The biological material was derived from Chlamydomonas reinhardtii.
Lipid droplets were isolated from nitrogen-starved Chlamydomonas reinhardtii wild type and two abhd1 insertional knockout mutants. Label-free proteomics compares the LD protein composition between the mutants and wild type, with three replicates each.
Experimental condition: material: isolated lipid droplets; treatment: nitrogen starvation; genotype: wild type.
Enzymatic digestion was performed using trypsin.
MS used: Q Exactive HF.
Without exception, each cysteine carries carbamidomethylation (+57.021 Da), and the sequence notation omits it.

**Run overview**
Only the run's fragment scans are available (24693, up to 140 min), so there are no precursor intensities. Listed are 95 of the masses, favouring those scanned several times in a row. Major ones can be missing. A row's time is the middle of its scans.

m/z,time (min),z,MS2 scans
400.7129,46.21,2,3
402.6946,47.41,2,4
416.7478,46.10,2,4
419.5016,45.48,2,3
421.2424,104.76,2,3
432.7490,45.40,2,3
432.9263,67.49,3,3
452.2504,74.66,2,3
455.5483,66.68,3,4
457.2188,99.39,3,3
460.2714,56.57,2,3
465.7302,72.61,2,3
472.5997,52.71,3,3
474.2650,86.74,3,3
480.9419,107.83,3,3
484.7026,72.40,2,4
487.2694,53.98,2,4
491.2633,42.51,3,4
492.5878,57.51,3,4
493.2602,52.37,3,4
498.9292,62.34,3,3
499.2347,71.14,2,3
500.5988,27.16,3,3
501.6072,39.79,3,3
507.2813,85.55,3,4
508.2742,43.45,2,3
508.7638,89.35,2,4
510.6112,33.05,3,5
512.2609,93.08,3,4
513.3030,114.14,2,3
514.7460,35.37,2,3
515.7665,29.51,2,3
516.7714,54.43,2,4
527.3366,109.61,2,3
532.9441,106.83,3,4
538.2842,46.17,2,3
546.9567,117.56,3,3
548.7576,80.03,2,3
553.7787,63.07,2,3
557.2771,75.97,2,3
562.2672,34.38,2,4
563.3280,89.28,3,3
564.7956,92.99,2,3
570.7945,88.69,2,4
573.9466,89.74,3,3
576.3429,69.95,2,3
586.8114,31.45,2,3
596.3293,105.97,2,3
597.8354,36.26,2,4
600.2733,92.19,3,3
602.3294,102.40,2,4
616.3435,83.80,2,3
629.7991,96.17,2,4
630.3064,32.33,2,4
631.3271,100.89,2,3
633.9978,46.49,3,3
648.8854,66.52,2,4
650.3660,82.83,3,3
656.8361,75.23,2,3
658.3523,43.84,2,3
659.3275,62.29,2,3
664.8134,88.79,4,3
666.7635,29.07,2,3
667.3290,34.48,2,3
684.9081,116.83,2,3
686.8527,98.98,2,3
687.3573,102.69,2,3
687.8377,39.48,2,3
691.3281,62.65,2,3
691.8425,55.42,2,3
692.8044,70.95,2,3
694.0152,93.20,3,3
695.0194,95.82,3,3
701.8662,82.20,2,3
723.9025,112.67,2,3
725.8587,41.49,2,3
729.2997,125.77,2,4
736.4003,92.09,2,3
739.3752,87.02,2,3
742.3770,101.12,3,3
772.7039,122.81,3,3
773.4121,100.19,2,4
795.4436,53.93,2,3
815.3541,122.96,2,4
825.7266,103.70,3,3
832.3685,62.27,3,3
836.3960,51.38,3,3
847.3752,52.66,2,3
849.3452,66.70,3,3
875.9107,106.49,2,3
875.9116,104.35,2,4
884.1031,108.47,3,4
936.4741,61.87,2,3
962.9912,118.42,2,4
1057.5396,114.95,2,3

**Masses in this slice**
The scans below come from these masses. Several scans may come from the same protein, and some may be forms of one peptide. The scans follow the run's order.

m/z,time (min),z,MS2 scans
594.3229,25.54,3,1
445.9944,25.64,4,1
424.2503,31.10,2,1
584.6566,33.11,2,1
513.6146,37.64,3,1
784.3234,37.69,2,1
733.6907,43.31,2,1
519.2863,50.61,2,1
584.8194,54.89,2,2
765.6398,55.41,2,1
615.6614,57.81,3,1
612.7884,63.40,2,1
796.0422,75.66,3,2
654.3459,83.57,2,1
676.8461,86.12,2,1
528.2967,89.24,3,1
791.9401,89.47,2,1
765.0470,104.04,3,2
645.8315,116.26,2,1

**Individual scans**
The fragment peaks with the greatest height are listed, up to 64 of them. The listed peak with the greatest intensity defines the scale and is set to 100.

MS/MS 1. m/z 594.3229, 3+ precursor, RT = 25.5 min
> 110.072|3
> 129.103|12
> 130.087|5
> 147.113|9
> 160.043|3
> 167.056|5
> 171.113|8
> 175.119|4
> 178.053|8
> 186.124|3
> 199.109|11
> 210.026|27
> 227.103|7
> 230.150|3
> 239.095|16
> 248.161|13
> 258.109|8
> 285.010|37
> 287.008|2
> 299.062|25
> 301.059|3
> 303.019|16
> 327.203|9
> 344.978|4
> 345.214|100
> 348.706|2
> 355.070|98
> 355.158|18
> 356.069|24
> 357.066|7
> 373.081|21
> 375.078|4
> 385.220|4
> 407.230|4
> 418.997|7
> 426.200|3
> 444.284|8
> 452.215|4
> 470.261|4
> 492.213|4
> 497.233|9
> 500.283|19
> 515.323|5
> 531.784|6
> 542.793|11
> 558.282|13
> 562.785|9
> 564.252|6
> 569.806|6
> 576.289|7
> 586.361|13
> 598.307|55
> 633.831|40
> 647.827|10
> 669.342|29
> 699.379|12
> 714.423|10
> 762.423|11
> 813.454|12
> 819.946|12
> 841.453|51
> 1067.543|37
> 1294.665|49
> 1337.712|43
Plausible peptides:
  AADAKRVEPEQAAVPTK, probability 99%
Explained peaks:
m/z 129.103: y1-H2O
m/z 130.087: y1-NH3
m/z 147.113: y1
m/z 171.113: int(AV)
m/z 199.109: int(PT)
m/z 227.103: int(EP)
m/z 230.150: y2-H2O
m/z 248.161: y2
m/z 258.109: b3
m/z 327.203: y3-H2O
m/z 345.214: y3
m/z 348.706: y7-H2O 2+
m/z 385.220: int(RVE)
m/z 426.200: int(PEQA)
m/z 444.284: y4
m/z 497.233: int(PEQAA)
m/z 515.323: y5
m/z 586.361: y6
m/z 598.307: b11 2+
m/z 633.831: b12 2+
m/z 669.342: b13 2+
m/z 714.423: y7
m/z 762.423: y14 2+
m/z 813.454: a8
m/z 819.946: y15 2+
m/z 841.453: b8
m/z 1067.543: b10

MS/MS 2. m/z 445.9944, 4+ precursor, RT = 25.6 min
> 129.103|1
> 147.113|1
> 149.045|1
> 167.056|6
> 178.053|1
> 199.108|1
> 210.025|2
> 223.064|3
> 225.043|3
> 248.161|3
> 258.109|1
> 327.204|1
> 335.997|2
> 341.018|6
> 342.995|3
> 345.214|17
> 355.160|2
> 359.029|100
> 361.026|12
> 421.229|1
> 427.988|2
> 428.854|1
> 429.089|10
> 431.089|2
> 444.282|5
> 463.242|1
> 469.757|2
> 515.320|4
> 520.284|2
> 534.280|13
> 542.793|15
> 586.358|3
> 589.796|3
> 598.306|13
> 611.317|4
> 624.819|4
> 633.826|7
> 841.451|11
The same neutral mass as scan 1, at another charge and at about the same time. The peaks in common include scan 1's b11 2+, b12 2+, y1, y2, y3, y4, y5 and y6.
Plausible peptides:
  AADAKRVEPEQAAVPTK, probability 99%
Explained peaks:
m/z 129.103: y1-H2O
m/z 147.113: y1
m/z 248.161: y2
m/z 258.109: b3
m/z 327.204: y3-H2O
m/z 345.214: y3
m/z 355.160: int(PEQ)
m/z 421.229: b8 2+
m/z 444.282: y4
m/z 469.757: b9 2+
m/z 515.320: y5
m/z 534.280: b10 2+
m/z 586.358: y6
m/z 589.796: b11-NH3 2+
m/z 598.306: b11 2+
m/z 624.819: b12-H2O 2+
m/z 633.826: b12 2+
m/z 841.451: b8

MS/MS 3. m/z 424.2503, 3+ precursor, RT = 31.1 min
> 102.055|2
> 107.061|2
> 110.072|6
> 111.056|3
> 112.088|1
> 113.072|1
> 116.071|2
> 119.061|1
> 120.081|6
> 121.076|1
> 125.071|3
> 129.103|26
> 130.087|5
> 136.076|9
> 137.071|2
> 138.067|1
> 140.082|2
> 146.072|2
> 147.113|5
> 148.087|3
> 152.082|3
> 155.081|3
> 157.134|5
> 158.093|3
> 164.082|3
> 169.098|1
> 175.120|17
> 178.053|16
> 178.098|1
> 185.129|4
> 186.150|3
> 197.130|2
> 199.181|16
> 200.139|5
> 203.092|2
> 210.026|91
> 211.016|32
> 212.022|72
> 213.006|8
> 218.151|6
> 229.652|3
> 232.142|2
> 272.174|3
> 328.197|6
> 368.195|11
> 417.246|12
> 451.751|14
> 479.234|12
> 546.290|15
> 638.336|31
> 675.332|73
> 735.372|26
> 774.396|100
Plausible peptides:
  LLAAKVEEAQAK, probability 99%
Explained peaks:
m/z 102.055: imm. E
m/z 129.103: y1-H2O
m/z 130.087: y1-NH3
m/z 147.113: y1
m/z 199.181: a2
m/z 200.139: y2-H2O
m/z 218.151: y2
m/z 328.197: y3-H2O
m/z 417.246: y4
m/z 451.751: y8 2+
m/z 546.290: y5
m/z 675.332: y6
m/z 774.396: y7

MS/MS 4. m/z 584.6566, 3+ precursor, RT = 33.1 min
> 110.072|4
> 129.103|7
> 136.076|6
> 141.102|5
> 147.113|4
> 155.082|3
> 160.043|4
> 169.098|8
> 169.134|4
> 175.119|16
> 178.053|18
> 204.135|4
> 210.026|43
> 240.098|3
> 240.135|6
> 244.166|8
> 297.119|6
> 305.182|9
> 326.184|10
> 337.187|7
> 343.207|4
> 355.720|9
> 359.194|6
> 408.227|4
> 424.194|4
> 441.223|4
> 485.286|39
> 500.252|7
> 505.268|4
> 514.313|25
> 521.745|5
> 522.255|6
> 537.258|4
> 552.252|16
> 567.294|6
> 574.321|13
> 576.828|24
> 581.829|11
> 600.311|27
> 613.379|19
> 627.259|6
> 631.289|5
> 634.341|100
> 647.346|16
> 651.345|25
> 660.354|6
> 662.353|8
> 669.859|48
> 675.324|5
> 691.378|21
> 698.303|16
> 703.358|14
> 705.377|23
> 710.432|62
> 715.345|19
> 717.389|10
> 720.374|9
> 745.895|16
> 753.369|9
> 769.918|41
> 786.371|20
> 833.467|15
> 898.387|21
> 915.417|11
Plausible peptides:
  GRVVVRVAEADDAAPAR, probability 99%
Explained peaks:
m/z 141.102: int(AP-CO)
m/z 169.098: int(AP)
m/z 175.119: y1
m/z 240.135: int(AAP)
m/z 326.184: y3-NH3
m/z 343.207: y3
m/z 485.286: y5
m/z 576.828: b11 2+
m/z 600.311: y6
m/z 634.341: b12 2+
m/z 669.859: b13 2+
m/z 698.303: y7-NH3
m/z 705.377: b14 2+
m/z 715.345: y7
m/z 720.374: y14 2+
m/z 769.918: y15 2+
m/z 786.371: y8
m/z 898.387: y9-NH3
m/z 915.417: y9

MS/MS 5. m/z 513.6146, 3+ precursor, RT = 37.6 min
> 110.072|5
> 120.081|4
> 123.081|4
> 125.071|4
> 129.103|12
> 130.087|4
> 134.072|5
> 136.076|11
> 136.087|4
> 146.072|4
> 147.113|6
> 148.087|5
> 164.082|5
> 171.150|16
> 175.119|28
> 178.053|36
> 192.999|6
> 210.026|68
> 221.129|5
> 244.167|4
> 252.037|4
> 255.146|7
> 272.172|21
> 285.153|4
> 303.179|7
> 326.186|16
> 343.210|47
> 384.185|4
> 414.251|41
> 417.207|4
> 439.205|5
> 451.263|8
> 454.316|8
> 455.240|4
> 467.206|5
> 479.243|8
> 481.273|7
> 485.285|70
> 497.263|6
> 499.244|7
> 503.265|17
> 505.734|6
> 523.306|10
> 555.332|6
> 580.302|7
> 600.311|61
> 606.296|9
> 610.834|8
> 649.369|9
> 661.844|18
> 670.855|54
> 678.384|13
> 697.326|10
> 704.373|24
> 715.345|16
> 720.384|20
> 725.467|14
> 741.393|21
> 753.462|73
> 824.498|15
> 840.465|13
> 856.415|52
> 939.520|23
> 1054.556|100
Compared with scan 4, the neutral mass is about 213.13 Da lighter. The peaks in common include scan 4's y1, y3, y5, y6, y7 and y14 2+.
Plausible peptides:
  VVVRVAEADDAAPAR, probability 98%
Explained peaks:
m/z 171.150: a2
m/z 175.119: y1
m/z 326.186: y3-NH3
m/z 343.210: y3
m/z 414.251: y4
m/z 454.316: b4
m/z 485.285: y5
m/z 600.311: y6
m/z 661.844: y13-H2O 2+
m/z 670.855: y13 2+
m/z 697.326: y7-H2O
m/z 715.345: y7
m/z 720.384: y14 2+
m/z 725.467: a7
m/z 753.462: b7
m/z 824.498: b8
m/z 939.520: b9
m/z 1054.556: b10

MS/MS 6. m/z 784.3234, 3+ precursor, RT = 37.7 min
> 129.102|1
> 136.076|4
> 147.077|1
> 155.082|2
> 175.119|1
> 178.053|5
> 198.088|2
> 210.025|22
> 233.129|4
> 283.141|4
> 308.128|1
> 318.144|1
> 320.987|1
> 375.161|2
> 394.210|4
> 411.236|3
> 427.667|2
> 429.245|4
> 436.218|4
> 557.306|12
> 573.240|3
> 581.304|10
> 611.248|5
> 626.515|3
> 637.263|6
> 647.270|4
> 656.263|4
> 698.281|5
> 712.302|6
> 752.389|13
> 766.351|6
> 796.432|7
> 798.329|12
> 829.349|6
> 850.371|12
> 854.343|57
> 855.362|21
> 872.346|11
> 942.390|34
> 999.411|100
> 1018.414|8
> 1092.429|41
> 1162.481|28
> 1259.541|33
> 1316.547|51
Plausible peptides:
  HGSGSGQSSSYGPYGSGSGW(diox)SSSR, probability 85%
  something else, probability 15%
Explained peaks:
m/z 136.076: imm. Y
m/z 155.082: int(GP)
m/z 175.119: y1
m/z 318.144: int(YGP)
m/z 427.667: b10-H2O 2+
m/z 436.218: y4
m/z 611.248: b7
m/z 637.263: y5-NH3
m/z 698.281: b8
m/z 798.329: y7
m/z 854.343: b10-H2O
m/z 855.362: y8
m/z 872.346: b10
m/z 942.390: y9
m/z 999.411: y10
m/z 1092.429: b12
m/z 1162.481: y11
m/z 1259.541: y12
m/z 1316.547: y13

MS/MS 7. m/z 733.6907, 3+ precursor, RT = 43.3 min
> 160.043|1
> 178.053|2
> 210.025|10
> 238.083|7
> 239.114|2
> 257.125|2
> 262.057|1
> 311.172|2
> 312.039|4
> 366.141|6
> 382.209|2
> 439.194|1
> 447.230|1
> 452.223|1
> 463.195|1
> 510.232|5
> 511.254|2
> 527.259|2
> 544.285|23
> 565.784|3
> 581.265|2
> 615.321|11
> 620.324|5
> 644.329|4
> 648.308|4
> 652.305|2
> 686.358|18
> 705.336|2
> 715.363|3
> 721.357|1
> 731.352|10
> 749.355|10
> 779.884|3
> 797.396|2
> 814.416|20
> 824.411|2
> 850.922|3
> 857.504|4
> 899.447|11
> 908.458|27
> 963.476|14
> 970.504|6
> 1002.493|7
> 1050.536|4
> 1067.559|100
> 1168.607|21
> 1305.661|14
Plausible peptides:
  AAAGQ(deam)HLASAGQPPAMSPGYGTR as its M+2 isotope, probability 20%
  SAAPAEANAGAAAGQGSGRALPM(ox)R as its M+1 isotope, probability 15%
  AAAGQHLASAGQPPAMSPGYGTR as its M+3 isotope, probability 5%
  something else, probability 60%
Explained peaks for the first candidate:
m/z 510.232: y10-NH3 2+
m/z 721.357: b8
m/z 899.447: y18 2+

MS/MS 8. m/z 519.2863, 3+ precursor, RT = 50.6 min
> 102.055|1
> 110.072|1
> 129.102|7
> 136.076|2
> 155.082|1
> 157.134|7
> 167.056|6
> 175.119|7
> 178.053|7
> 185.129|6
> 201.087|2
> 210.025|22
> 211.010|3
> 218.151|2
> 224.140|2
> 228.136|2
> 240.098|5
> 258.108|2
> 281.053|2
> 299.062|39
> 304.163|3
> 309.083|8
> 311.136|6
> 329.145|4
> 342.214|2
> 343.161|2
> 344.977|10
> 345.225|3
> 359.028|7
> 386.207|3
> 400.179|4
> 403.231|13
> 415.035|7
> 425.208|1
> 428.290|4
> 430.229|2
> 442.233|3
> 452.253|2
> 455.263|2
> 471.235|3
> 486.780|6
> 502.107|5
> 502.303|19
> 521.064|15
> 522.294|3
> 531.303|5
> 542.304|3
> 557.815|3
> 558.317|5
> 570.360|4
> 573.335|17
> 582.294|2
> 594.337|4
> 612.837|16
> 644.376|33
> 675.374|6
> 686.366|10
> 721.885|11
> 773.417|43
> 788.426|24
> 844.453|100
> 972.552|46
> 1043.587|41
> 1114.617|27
Plausible peptides:
  LAEQAAKAEAAVVER, probability 99%
Explained peaks:
m/z 102.055: imm. E
m/z 157.134: a2
m/z 175.119: y1
m/z 185.129: b2
m/z 201.087: int(AE)
m/z 240.098: int(EQ-H2O)
m/z 258.108: int(EQ)
m/z 304.163: y2
m/z 311.136: int(AEQ-H2O)
m/z 329.145: int(AEQ)
m/z 342.214: int(AAKA)
m/z 343.161: int(AEAA)
m/z 386.207: y3-NH3
m/z 403.231: y3
m/z 425.208: b4-NH3
m/z 442.233: b4
m/z 486.780: y9 2+
m/z 502.303: y4
m/z 522.294: y10 2+
m/z 557.815: y11 2+
m/z 573.335: y5
m/z 612.837: y12-H2O 2+
m/z 644.376: y6
m/z 686.366: y13 2+
m/z 721.885: y14 2+
m/z 773.417: y7
m/z 844.453: y8
m/z 972.552: y9
m/z 1043.587: y10
m/z 1114.617: y11

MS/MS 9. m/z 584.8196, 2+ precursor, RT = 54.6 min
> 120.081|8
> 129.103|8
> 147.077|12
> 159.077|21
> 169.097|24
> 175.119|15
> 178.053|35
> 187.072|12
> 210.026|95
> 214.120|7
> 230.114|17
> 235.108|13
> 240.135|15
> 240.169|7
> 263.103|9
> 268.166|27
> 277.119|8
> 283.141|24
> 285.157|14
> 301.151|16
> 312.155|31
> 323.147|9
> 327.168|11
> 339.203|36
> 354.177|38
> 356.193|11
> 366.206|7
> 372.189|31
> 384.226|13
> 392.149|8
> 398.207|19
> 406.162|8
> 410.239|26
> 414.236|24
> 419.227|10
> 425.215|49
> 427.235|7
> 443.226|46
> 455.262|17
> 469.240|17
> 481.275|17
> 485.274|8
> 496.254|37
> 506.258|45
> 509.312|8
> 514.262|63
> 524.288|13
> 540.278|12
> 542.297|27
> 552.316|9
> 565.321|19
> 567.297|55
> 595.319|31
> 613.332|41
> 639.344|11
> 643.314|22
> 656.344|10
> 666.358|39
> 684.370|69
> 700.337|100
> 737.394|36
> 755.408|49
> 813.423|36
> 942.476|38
Plausible peptides:
  AASAAAAAVAPAVAG, probability 98%
Explained peaks:
m/z 147.077: y2
m/z 214.120: int(AAA)
m/z 230.114: b3
m/z 240.135: int(APA)
m/z 268.166: int(VAP)
m/z 283.141: b4-H2O
m/z 285.157: int(AAAA)
m/z 301.151: b4
m/z 339.203: int(AVAP)
m/z 354.177: b5-H2O
m/z 372.189: b5
m/z 414.236: y5
m/z 425.215: b6-H2O
m/z 443.226: b6
m/z 485.274: y6
m/z 496.254: b7-H2O
m/z 514.262: b7
m/z 666.358: b9-H2O
m/z 684.370: b9
m/z 737.394: b10-H2O
m/z 755.408: b10
Further peaks fit a co-eluting peptide: DATQDFEEIGHSNSAK/3 at m/z 583.60, with b2 187.072, y4 419.227, y5 506.258, y6 643.314, y7 700.337, y8 813.423

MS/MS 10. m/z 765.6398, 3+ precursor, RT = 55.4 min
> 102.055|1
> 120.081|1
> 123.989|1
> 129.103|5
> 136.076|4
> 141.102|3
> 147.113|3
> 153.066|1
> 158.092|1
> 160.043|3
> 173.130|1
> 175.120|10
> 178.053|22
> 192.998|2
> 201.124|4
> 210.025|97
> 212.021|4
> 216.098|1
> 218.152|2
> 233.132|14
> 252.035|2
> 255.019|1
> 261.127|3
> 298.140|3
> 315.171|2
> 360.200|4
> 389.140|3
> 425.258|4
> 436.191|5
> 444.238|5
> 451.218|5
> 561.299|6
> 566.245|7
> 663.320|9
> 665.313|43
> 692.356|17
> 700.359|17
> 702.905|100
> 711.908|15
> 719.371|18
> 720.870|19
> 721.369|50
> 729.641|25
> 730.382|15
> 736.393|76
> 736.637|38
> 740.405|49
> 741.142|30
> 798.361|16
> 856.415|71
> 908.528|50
Plausible peptides: no peptide assigned

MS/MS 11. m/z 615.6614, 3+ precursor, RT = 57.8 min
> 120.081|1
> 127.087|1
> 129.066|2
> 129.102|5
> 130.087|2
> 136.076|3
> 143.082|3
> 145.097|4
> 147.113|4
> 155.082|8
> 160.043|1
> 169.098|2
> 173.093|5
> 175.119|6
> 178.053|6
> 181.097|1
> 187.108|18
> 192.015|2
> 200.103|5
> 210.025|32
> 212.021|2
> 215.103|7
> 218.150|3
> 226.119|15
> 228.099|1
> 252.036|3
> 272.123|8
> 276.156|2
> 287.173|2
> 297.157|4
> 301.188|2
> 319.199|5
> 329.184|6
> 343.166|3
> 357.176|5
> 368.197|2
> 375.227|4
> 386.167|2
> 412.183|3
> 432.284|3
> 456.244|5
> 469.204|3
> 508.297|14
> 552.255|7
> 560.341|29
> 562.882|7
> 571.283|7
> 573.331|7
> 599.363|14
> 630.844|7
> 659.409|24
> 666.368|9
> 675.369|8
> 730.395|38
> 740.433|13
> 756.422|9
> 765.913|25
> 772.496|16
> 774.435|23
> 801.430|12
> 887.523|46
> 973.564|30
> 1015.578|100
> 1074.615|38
Plausible peptides:
  ATAAAGAADATAKVNELTAK, probability 99%
Explained peaks:
m/z 129.102: y1-H2O
m/z 130.087: y1-NH3
m/z 145.097: a2
m/z 147.113: y1
m/z 155.082: b2-H2O
m/z 173.093: b2
m/z 200.103: int(AAG)
m/z 218.150: y2
m/z 226.119: b3-H2O
m/z 297.157: b4-H2O
m/z 301.188: y3-H2O
m/z 319.199: y3
m/z 329.184: y6-H2O 2+
m/z 357.176: int(NEL)
m/z 368.197: b5-H2O
m/z 432.284: y4
m/z 456.244: int(VNEL)
m/z 573.331: y11 2+
m/z 630.844: y12 2+
m/z 666.368: y13 2+
m/z 675.369: y6
m/z 730.395: y15 2+
m/z 756.422: y7-H2O
m/z 765.913: y16 2+
m/z 774.435: y7
m/z 801.430: y17 2+
m/z 973.564: y9
m/z 1074.615: y10

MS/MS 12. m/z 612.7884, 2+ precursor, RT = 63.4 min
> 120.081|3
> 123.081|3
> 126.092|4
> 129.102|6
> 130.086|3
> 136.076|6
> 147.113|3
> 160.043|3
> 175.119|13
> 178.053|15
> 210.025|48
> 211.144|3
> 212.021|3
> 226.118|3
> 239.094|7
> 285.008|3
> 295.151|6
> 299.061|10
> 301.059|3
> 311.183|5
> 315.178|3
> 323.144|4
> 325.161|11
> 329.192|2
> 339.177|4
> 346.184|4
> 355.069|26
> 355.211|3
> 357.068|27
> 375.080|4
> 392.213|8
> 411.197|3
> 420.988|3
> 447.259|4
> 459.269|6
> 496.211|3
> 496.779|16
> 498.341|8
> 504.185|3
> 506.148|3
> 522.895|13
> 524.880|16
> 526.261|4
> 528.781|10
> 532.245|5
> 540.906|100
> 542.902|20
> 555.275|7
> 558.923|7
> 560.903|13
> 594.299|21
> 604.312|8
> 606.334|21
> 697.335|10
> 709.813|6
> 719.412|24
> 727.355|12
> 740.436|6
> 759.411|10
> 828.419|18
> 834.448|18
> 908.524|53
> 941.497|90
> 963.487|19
Plausible peptides:
  CTEDIFIGNR, probability 90%
Explained peaks:
m/z 120.081: imm. F
m/z 175.119: y1
m/z 346.184: y3
m/z 459.269: y4
m/z 506.148: b4
m/z 606.334: y5
m/z 719.412: y6
m/z 834.448: y7
m/z 963.487: y8

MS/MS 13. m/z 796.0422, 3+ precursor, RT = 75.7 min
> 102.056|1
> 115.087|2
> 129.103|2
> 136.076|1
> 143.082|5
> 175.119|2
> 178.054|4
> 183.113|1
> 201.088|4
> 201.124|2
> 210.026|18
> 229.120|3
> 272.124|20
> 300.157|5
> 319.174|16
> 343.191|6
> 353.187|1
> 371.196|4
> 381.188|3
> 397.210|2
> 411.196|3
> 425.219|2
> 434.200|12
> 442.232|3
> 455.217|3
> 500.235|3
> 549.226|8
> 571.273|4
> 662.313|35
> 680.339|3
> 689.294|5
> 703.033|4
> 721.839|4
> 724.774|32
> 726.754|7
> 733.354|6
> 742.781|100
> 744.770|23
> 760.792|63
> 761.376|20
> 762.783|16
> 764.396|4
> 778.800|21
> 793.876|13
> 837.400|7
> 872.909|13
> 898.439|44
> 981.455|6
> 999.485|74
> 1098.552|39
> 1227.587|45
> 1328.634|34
Plausible peptides:
  AAEVEAAASSGNTEVTHVLDDGSR, probability 99%
Explained peaks:
m/z 102.056: imm. E
m/z 115.087: a2
m/z 143.082: b2
m/z 175.119: y1
m/z 183.113: int(VT-H2O)
m/z 201.088: int(AE)
m/z 201.124: int(VT)
m/z 229.120: int(EV)
m/z 272.124: b3
m/z 300.157: int(AEV)
m/z 319.174: y3
m/z 353.187: b4-H2O
m/z 371.196: b4
m/z 381.188: y7 2+
m/z 434.200: y4
m/z 500.235: b5
m/z 549.226: y5
m/z 571.273: b6
m/z 662.313: y6
m/z 721.839: y13 2+
m/z 761.376: y7
m/z 793.876: y15 2+
m/z 837.400: y16 2+
m/z 872.909: y17 2+
m/z 898.439: y8
m/z 999.485: y9
m/z 1098.552: y10
m/z 1227.587: y11
m/z 1328.634: y12

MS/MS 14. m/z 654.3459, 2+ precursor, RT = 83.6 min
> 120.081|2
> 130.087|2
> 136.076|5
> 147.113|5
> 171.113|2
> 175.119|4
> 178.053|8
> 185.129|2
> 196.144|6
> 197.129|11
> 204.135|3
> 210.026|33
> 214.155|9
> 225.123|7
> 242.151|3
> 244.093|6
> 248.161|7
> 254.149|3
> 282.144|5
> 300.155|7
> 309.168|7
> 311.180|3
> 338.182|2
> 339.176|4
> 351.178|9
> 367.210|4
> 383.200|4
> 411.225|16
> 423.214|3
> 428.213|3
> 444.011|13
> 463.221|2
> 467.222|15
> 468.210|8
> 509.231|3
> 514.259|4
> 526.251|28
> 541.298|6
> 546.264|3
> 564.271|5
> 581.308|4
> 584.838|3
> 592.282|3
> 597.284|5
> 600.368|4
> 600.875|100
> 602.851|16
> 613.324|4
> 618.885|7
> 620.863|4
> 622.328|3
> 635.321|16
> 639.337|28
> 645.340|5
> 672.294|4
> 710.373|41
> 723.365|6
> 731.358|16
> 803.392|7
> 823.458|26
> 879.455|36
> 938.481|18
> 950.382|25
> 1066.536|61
Plausible peptides:
  QLGADLAIDYTK, probability 99%
Explained peaks:
m/z 130.087: y1-NH3
m/z 136.076: imm. Y
m/z 147.113: y1
m/z 171.113: int(LG)
m/z 185.129: int(LA)
m/z 214.155: a2
m/z 225.123: b2-NH3
m/z 242.151: b2
m/z 244.093: int(GAD)
m/z 248.161: y2
m/z 282.144: b3-NH3
m/z 300.155: int(ADL)
m/z 411.225: y3
m/z 463.221: int(AIDY)
m/z 467.222: b5-H2O
m/z 468.210: b5-NH3
m/z 526.251: y4
m/z 581.308: y11-H2O 2+
m/z 639.337: y5
m/z 645.340: precursor-H2O 2+
m/z 710.373: y6
m/z 823.458: y7
m/z 879.455: b9-H2O
m/z 938.481: y8
m/z 1066.536: y10

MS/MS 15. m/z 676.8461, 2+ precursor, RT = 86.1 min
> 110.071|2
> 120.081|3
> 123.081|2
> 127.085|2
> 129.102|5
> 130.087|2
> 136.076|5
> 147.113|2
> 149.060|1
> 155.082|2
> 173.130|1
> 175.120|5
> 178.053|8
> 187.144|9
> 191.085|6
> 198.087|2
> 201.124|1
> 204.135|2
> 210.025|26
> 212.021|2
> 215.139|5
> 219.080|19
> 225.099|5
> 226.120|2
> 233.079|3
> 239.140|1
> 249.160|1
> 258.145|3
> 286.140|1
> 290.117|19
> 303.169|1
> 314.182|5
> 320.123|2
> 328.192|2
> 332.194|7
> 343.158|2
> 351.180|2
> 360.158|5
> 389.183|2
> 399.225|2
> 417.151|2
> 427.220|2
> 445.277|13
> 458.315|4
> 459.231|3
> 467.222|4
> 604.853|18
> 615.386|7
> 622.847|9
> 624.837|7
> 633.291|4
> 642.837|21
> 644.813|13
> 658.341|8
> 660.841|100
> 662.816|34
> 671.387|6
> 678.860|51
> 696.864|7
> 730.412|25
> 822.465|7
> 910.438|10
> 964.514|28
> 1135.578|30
Plausible peptides:
  M(ox)AAVSFDGILQGK, probability 99%
Explained peaks:
m/z 120.081: imm. F
m/z 129.102: y1-H2O
m/z 130.087: y1-NH3
m/z 147.113: y1
m/z 155.082: b2-CH4SO
m/z 191.085: a2
m/z 204.135: y2
m/z 219.080: b2
m/z 226.120: b3-CH4SO
m/z 258.145: int(AVS)
m/z 286.140: int(DGI)
m/z 290.117: b3
m/z 314.182: y3-H2O
m/z 320.123: int(FDG)
m/z 332.194: y3
m/z 389.183: b4
m/z 399.225: int(DGIL)
m/z 445.277: y4
m/z 615.386: y6
m/z 730.412: y7
m/z 964.514: y9

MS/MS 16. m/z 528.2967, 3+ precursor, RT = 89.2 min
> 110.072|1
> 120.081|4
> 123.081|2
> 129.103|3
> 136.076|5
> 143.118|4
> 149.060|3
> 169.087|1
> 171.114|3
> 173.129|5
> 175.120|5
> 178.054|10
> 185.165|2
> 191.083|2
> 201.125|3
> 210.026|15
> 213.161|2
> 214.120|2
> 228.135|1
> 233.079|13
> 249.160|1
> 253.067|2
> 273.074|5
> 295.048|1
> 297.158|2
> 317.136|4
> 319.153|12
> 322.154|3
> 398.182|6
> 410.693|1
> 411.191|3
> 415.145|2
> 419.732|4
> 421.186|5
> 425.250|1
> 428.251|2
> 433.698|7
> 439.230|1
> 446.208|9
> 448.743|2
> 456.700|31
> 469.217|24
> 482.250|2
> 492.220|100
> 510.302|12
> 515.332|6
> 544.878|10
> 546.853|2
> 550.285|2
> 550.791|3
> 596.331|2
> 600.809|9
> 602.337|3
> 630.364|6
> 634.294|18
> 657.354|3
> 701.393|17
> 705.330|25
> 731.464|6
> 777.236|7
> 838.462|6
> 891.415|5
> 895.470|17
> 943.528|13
Plausible peptides:
  AVVLTGFGHADQVLR, probability 99%
Explained peaks:
m/z 110.072: imm. H
m/z 120.081: imm. F
m/z 143.118: a2
m/z 171.114: b2
m/z 175.120: y1
m/z 419.732: y7 2+
m/z 439.230: y8-H2O 2+
m/z 515.332: y4
m/z 550.285: y10 2+
m/z 550.791: y10 2+ iso1
m/z 600.809: y11 2+
m/z 630.364: y5
m/z 657.354: y12 2+
m/z 701.393: y6
m/z 838.462: y7
m/z 895.470: y8

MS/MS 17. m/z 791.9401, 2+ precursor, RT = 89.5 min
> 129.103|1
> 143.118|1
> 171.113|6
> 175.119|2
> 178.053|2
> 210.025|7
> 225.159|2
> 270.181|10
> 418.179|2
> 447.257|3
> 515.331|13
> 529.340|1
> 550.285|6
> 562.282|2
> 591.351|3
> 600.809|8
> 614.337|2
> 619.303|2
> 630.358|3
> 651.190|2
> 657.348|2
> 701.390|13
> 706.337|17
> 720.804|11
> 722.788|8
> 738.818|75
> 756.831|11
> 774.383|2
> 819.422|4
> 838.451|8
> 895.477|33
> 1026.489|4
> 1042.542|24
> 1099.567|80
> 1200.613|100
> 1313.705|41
Same neutral mass as scan 16, at another charge and at about the same time. Shared peaks include that scan's y4, y5, y6, y7, y8, y10 2+, y11 2+ and y12 2+.
Plausible peptides:
  AVVLTGFGHADQVLR, probability 99%
Explained peaks:
m/z 143.118: a2
m/z 171.113: b2
m/z 175.119: y1
m/z 270.181: b3
m/z 515.331: y4
m/z 550.285: y10 2+
m/z 600.809: y11 2+
m/z 630.358: y5
m/z 657.348: y12 2+
m/z 701.390: y6
m/z 838.451: y7
m/z 895.477: y8
m/z 1042.542: y9
m/z 1099.567: y10
m/z 1200.613: y11
m/z 1313.705: y12

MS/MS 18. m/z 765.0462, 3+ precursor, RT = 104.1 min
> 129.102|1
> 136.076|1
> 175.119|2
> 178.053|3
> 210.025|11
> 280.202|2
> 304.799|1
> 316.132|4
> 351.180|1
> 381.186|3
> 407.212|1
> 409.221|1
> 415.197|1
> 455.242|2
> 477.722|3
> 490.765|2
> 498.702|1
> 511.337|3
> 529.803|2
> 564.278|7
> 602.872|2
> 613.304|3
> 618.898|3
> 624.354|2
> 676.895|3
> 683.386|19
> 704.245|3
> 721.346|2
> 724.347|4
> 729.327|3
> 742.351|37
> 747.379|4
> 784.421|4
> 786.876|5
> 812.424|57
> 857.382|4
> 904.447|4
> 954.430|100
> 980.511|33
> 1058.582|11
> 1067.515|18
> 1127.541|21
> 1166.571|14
Plausible peptides:
  RQILGDEPAM(ox)VLPDERQFY, probability 99%
Explained peaks:
m/z 136.076: imm. Y
m/z 316.132: int(PAM(ox))
m/z 415.197: int(PAM(ox)V)
m/z 455.242: b8 2+
m/z 477.722: y7 2+
m/z 490.765: b9 2+
m/z 511.337: b4
m/z 564.278: b10 2+
m/z 613.304: y4
m/z 683.386: b6
m/z 724.347: y5-H2O
m/z 742.351: y5
m/z 812.424: b7
m/z 857.382: y6
m/z 954.430: y7
m/z 980.511: b9
m/z 1067.515: y8
m/z 1127.541: b10
m/z 1166.571: y9

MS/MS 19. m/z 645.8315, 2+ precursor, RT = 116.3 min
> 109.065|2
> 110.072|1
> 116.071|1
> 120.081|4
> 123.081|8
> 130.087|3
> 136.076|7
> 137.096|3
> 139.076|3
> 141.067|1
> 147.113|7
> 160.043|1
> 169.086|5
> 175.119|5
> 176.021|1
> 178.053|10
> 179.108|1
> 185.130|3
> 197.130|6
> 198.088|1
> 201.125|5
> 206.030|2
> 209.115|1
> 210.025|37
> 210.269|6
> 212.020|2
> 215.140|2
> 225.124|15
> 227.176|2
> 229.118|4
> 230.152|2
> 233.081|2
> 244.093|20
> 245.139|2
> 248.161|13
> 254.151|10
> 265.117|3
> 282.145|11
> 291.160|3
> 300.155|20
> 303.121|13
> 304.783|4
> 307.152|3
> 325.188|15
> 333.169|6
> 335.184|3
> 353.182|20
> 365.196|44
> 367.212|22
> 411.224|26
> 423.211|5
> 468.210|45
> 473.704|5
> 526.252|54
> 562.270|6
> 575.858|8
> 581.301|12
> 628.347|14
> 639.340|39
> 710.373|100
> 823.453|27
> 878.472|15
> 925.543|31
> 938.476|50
Relative to scan 14, the neutral mass is about 17.03 Da lighter. The peaks in common include scan 14's y1, y2, y3, y4, y5, y6, y7 and y8. Shifted by that mass: scan 14's b2 to 225.124.
Plausible peptides:
  (pyro)-QLGADLAIDYTK, probability 99%
Explained peaks:
m/z 130.087: y1-NH3
m/z 136.076: imm. Y
m/z 147.113: y1
m/z 185.130: int(LA)
m/z 197.130: a2
m/z 201.125: int(DL-CO)
m/z 225.124: b2
m/z 229.118: int(DL)
m/z 230.152: y2-H2O
m/z 244.093: int(GAD)
m/z 248.161: y2
m/z 254.151: a3
m/z 265.117: b3-NH3
m/z 282.145: b3
m/z 300.155: int(ADL)
m/z 325.188: a4
m/z 353.182: b4
m/z 411.224: y3
m/z 468.210: b5
m/z 526.252: y4
m/z 639.340: y5
m/z 710.373: y6
m/z 823.453: y7
m/z 938.476: y8

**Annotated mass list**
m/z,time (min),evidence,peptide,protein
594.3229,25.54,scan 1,AADAKRVEPEQAAVPTK,Mitochondrial pyruvate carrier (A8I311)
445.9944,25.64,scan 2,AADAKRVEPEQAAVPTK,Mitochondrial pyruvate carrier (A8I311)
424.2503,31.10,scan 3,LLAAKVEEAQAK,Plasma membrane ATPase (A8IFK0)
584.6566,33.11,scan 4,GRVVVRVAEADDAAPAR,Enoyl reductase (ER) domain-containing protein (A0A2K3DQP6)
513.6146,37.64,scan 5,VVVRVAEADDAAPAR,Enoyl reductase (ER) domain-containing protein (A0A2K3DQP6)
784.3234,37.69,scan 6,HGSGSGQSSSYGPYGSGSGW(diox)SSSR,"HRNR of Homo sapiens, a contaminant"
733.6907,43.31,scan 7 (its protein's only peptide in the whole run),AAAGQ(deam)HLASAGQPPAMSPGYGTR as its M+2 isotope (only a guess),"Uncharacterized protein (A0A2K3DUI2), if the peptide is right (rests on one peptide)"
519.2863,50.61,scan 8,LAEQAAKAEAAVVER,Uncharacterized protein (A8IR98)
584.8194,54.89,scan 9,AASAAAAAVAPAVAG,Enoyl reductase (ER) domain-containing protein (A0A2K3DQP6)
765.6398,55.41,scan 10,not assigned,-
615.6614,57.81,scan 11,ATAAAGAADATAKVNELTAK,Uncharacterized protein (A8IR98)
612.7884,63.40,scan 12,CTEDIFIGNR,ABC transporter domain-containing protein (A0A2K3CXF3)
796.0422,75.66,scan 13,AAEVEAAASSGNTEVTHVLDDGSR,ABC transporter domain-containing protein (A0A2K3CXF3)
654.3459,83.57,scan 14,QLGADLAIDYTK,Enoyl reductase (ER) domain-containing protein (A0A2K3DQP6)
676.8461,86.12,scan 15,M(ox)AAVSFDGILQGK,Enoyl reductase (ER) domain-containing protein (A0A2K3DQP6)
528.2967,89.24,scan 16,AVVLTGFGHADQVLR,Enoyl reductase (ER) domain-containing protein (A0A2K3DQP6)
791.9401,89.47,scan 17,AVVLTGFGHADQVLR,Enoyl reductase (ER) domain-containing protein (A0A2K3DQP6)
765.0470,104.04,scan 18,RQILGDEPAM(ox)VLPDERQFY,Mitochondrial NADH:ubiquinone oxidoreductase 13 kDa subunit (Q6QIV9)
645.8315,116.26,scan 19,(pyro)-QLGADLAIDYTK,Enoyl reductase (ER) domain-containing protein (A0A2K3DQP6)

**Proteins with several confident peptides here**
- Scans 4, 5, 9, 14, 15, 16, 17 and 19: 6 peptides of Enoyl reductase (ER) domain-containing protein (CHLRE_06g297400v5, A0A2K3DQP6). These scans cover residues 3-17, 189-200, 238-250 and 331-362 of its 362 residues.
- Scans 8 and 11: 2 peptides of Uncharacterized protein (CHLRE_17g707900v5, A8IR98). These scans cover residues 77-96 and 177-191 of its 355 residues.
- Scans 12 and 13: 2 peptides of ABC transporter domain-containing protein (CHLRE_14g613950v5, A0A2K3CXF3). These scans cover residues 89-98 and 870-893 of its 1039 residues.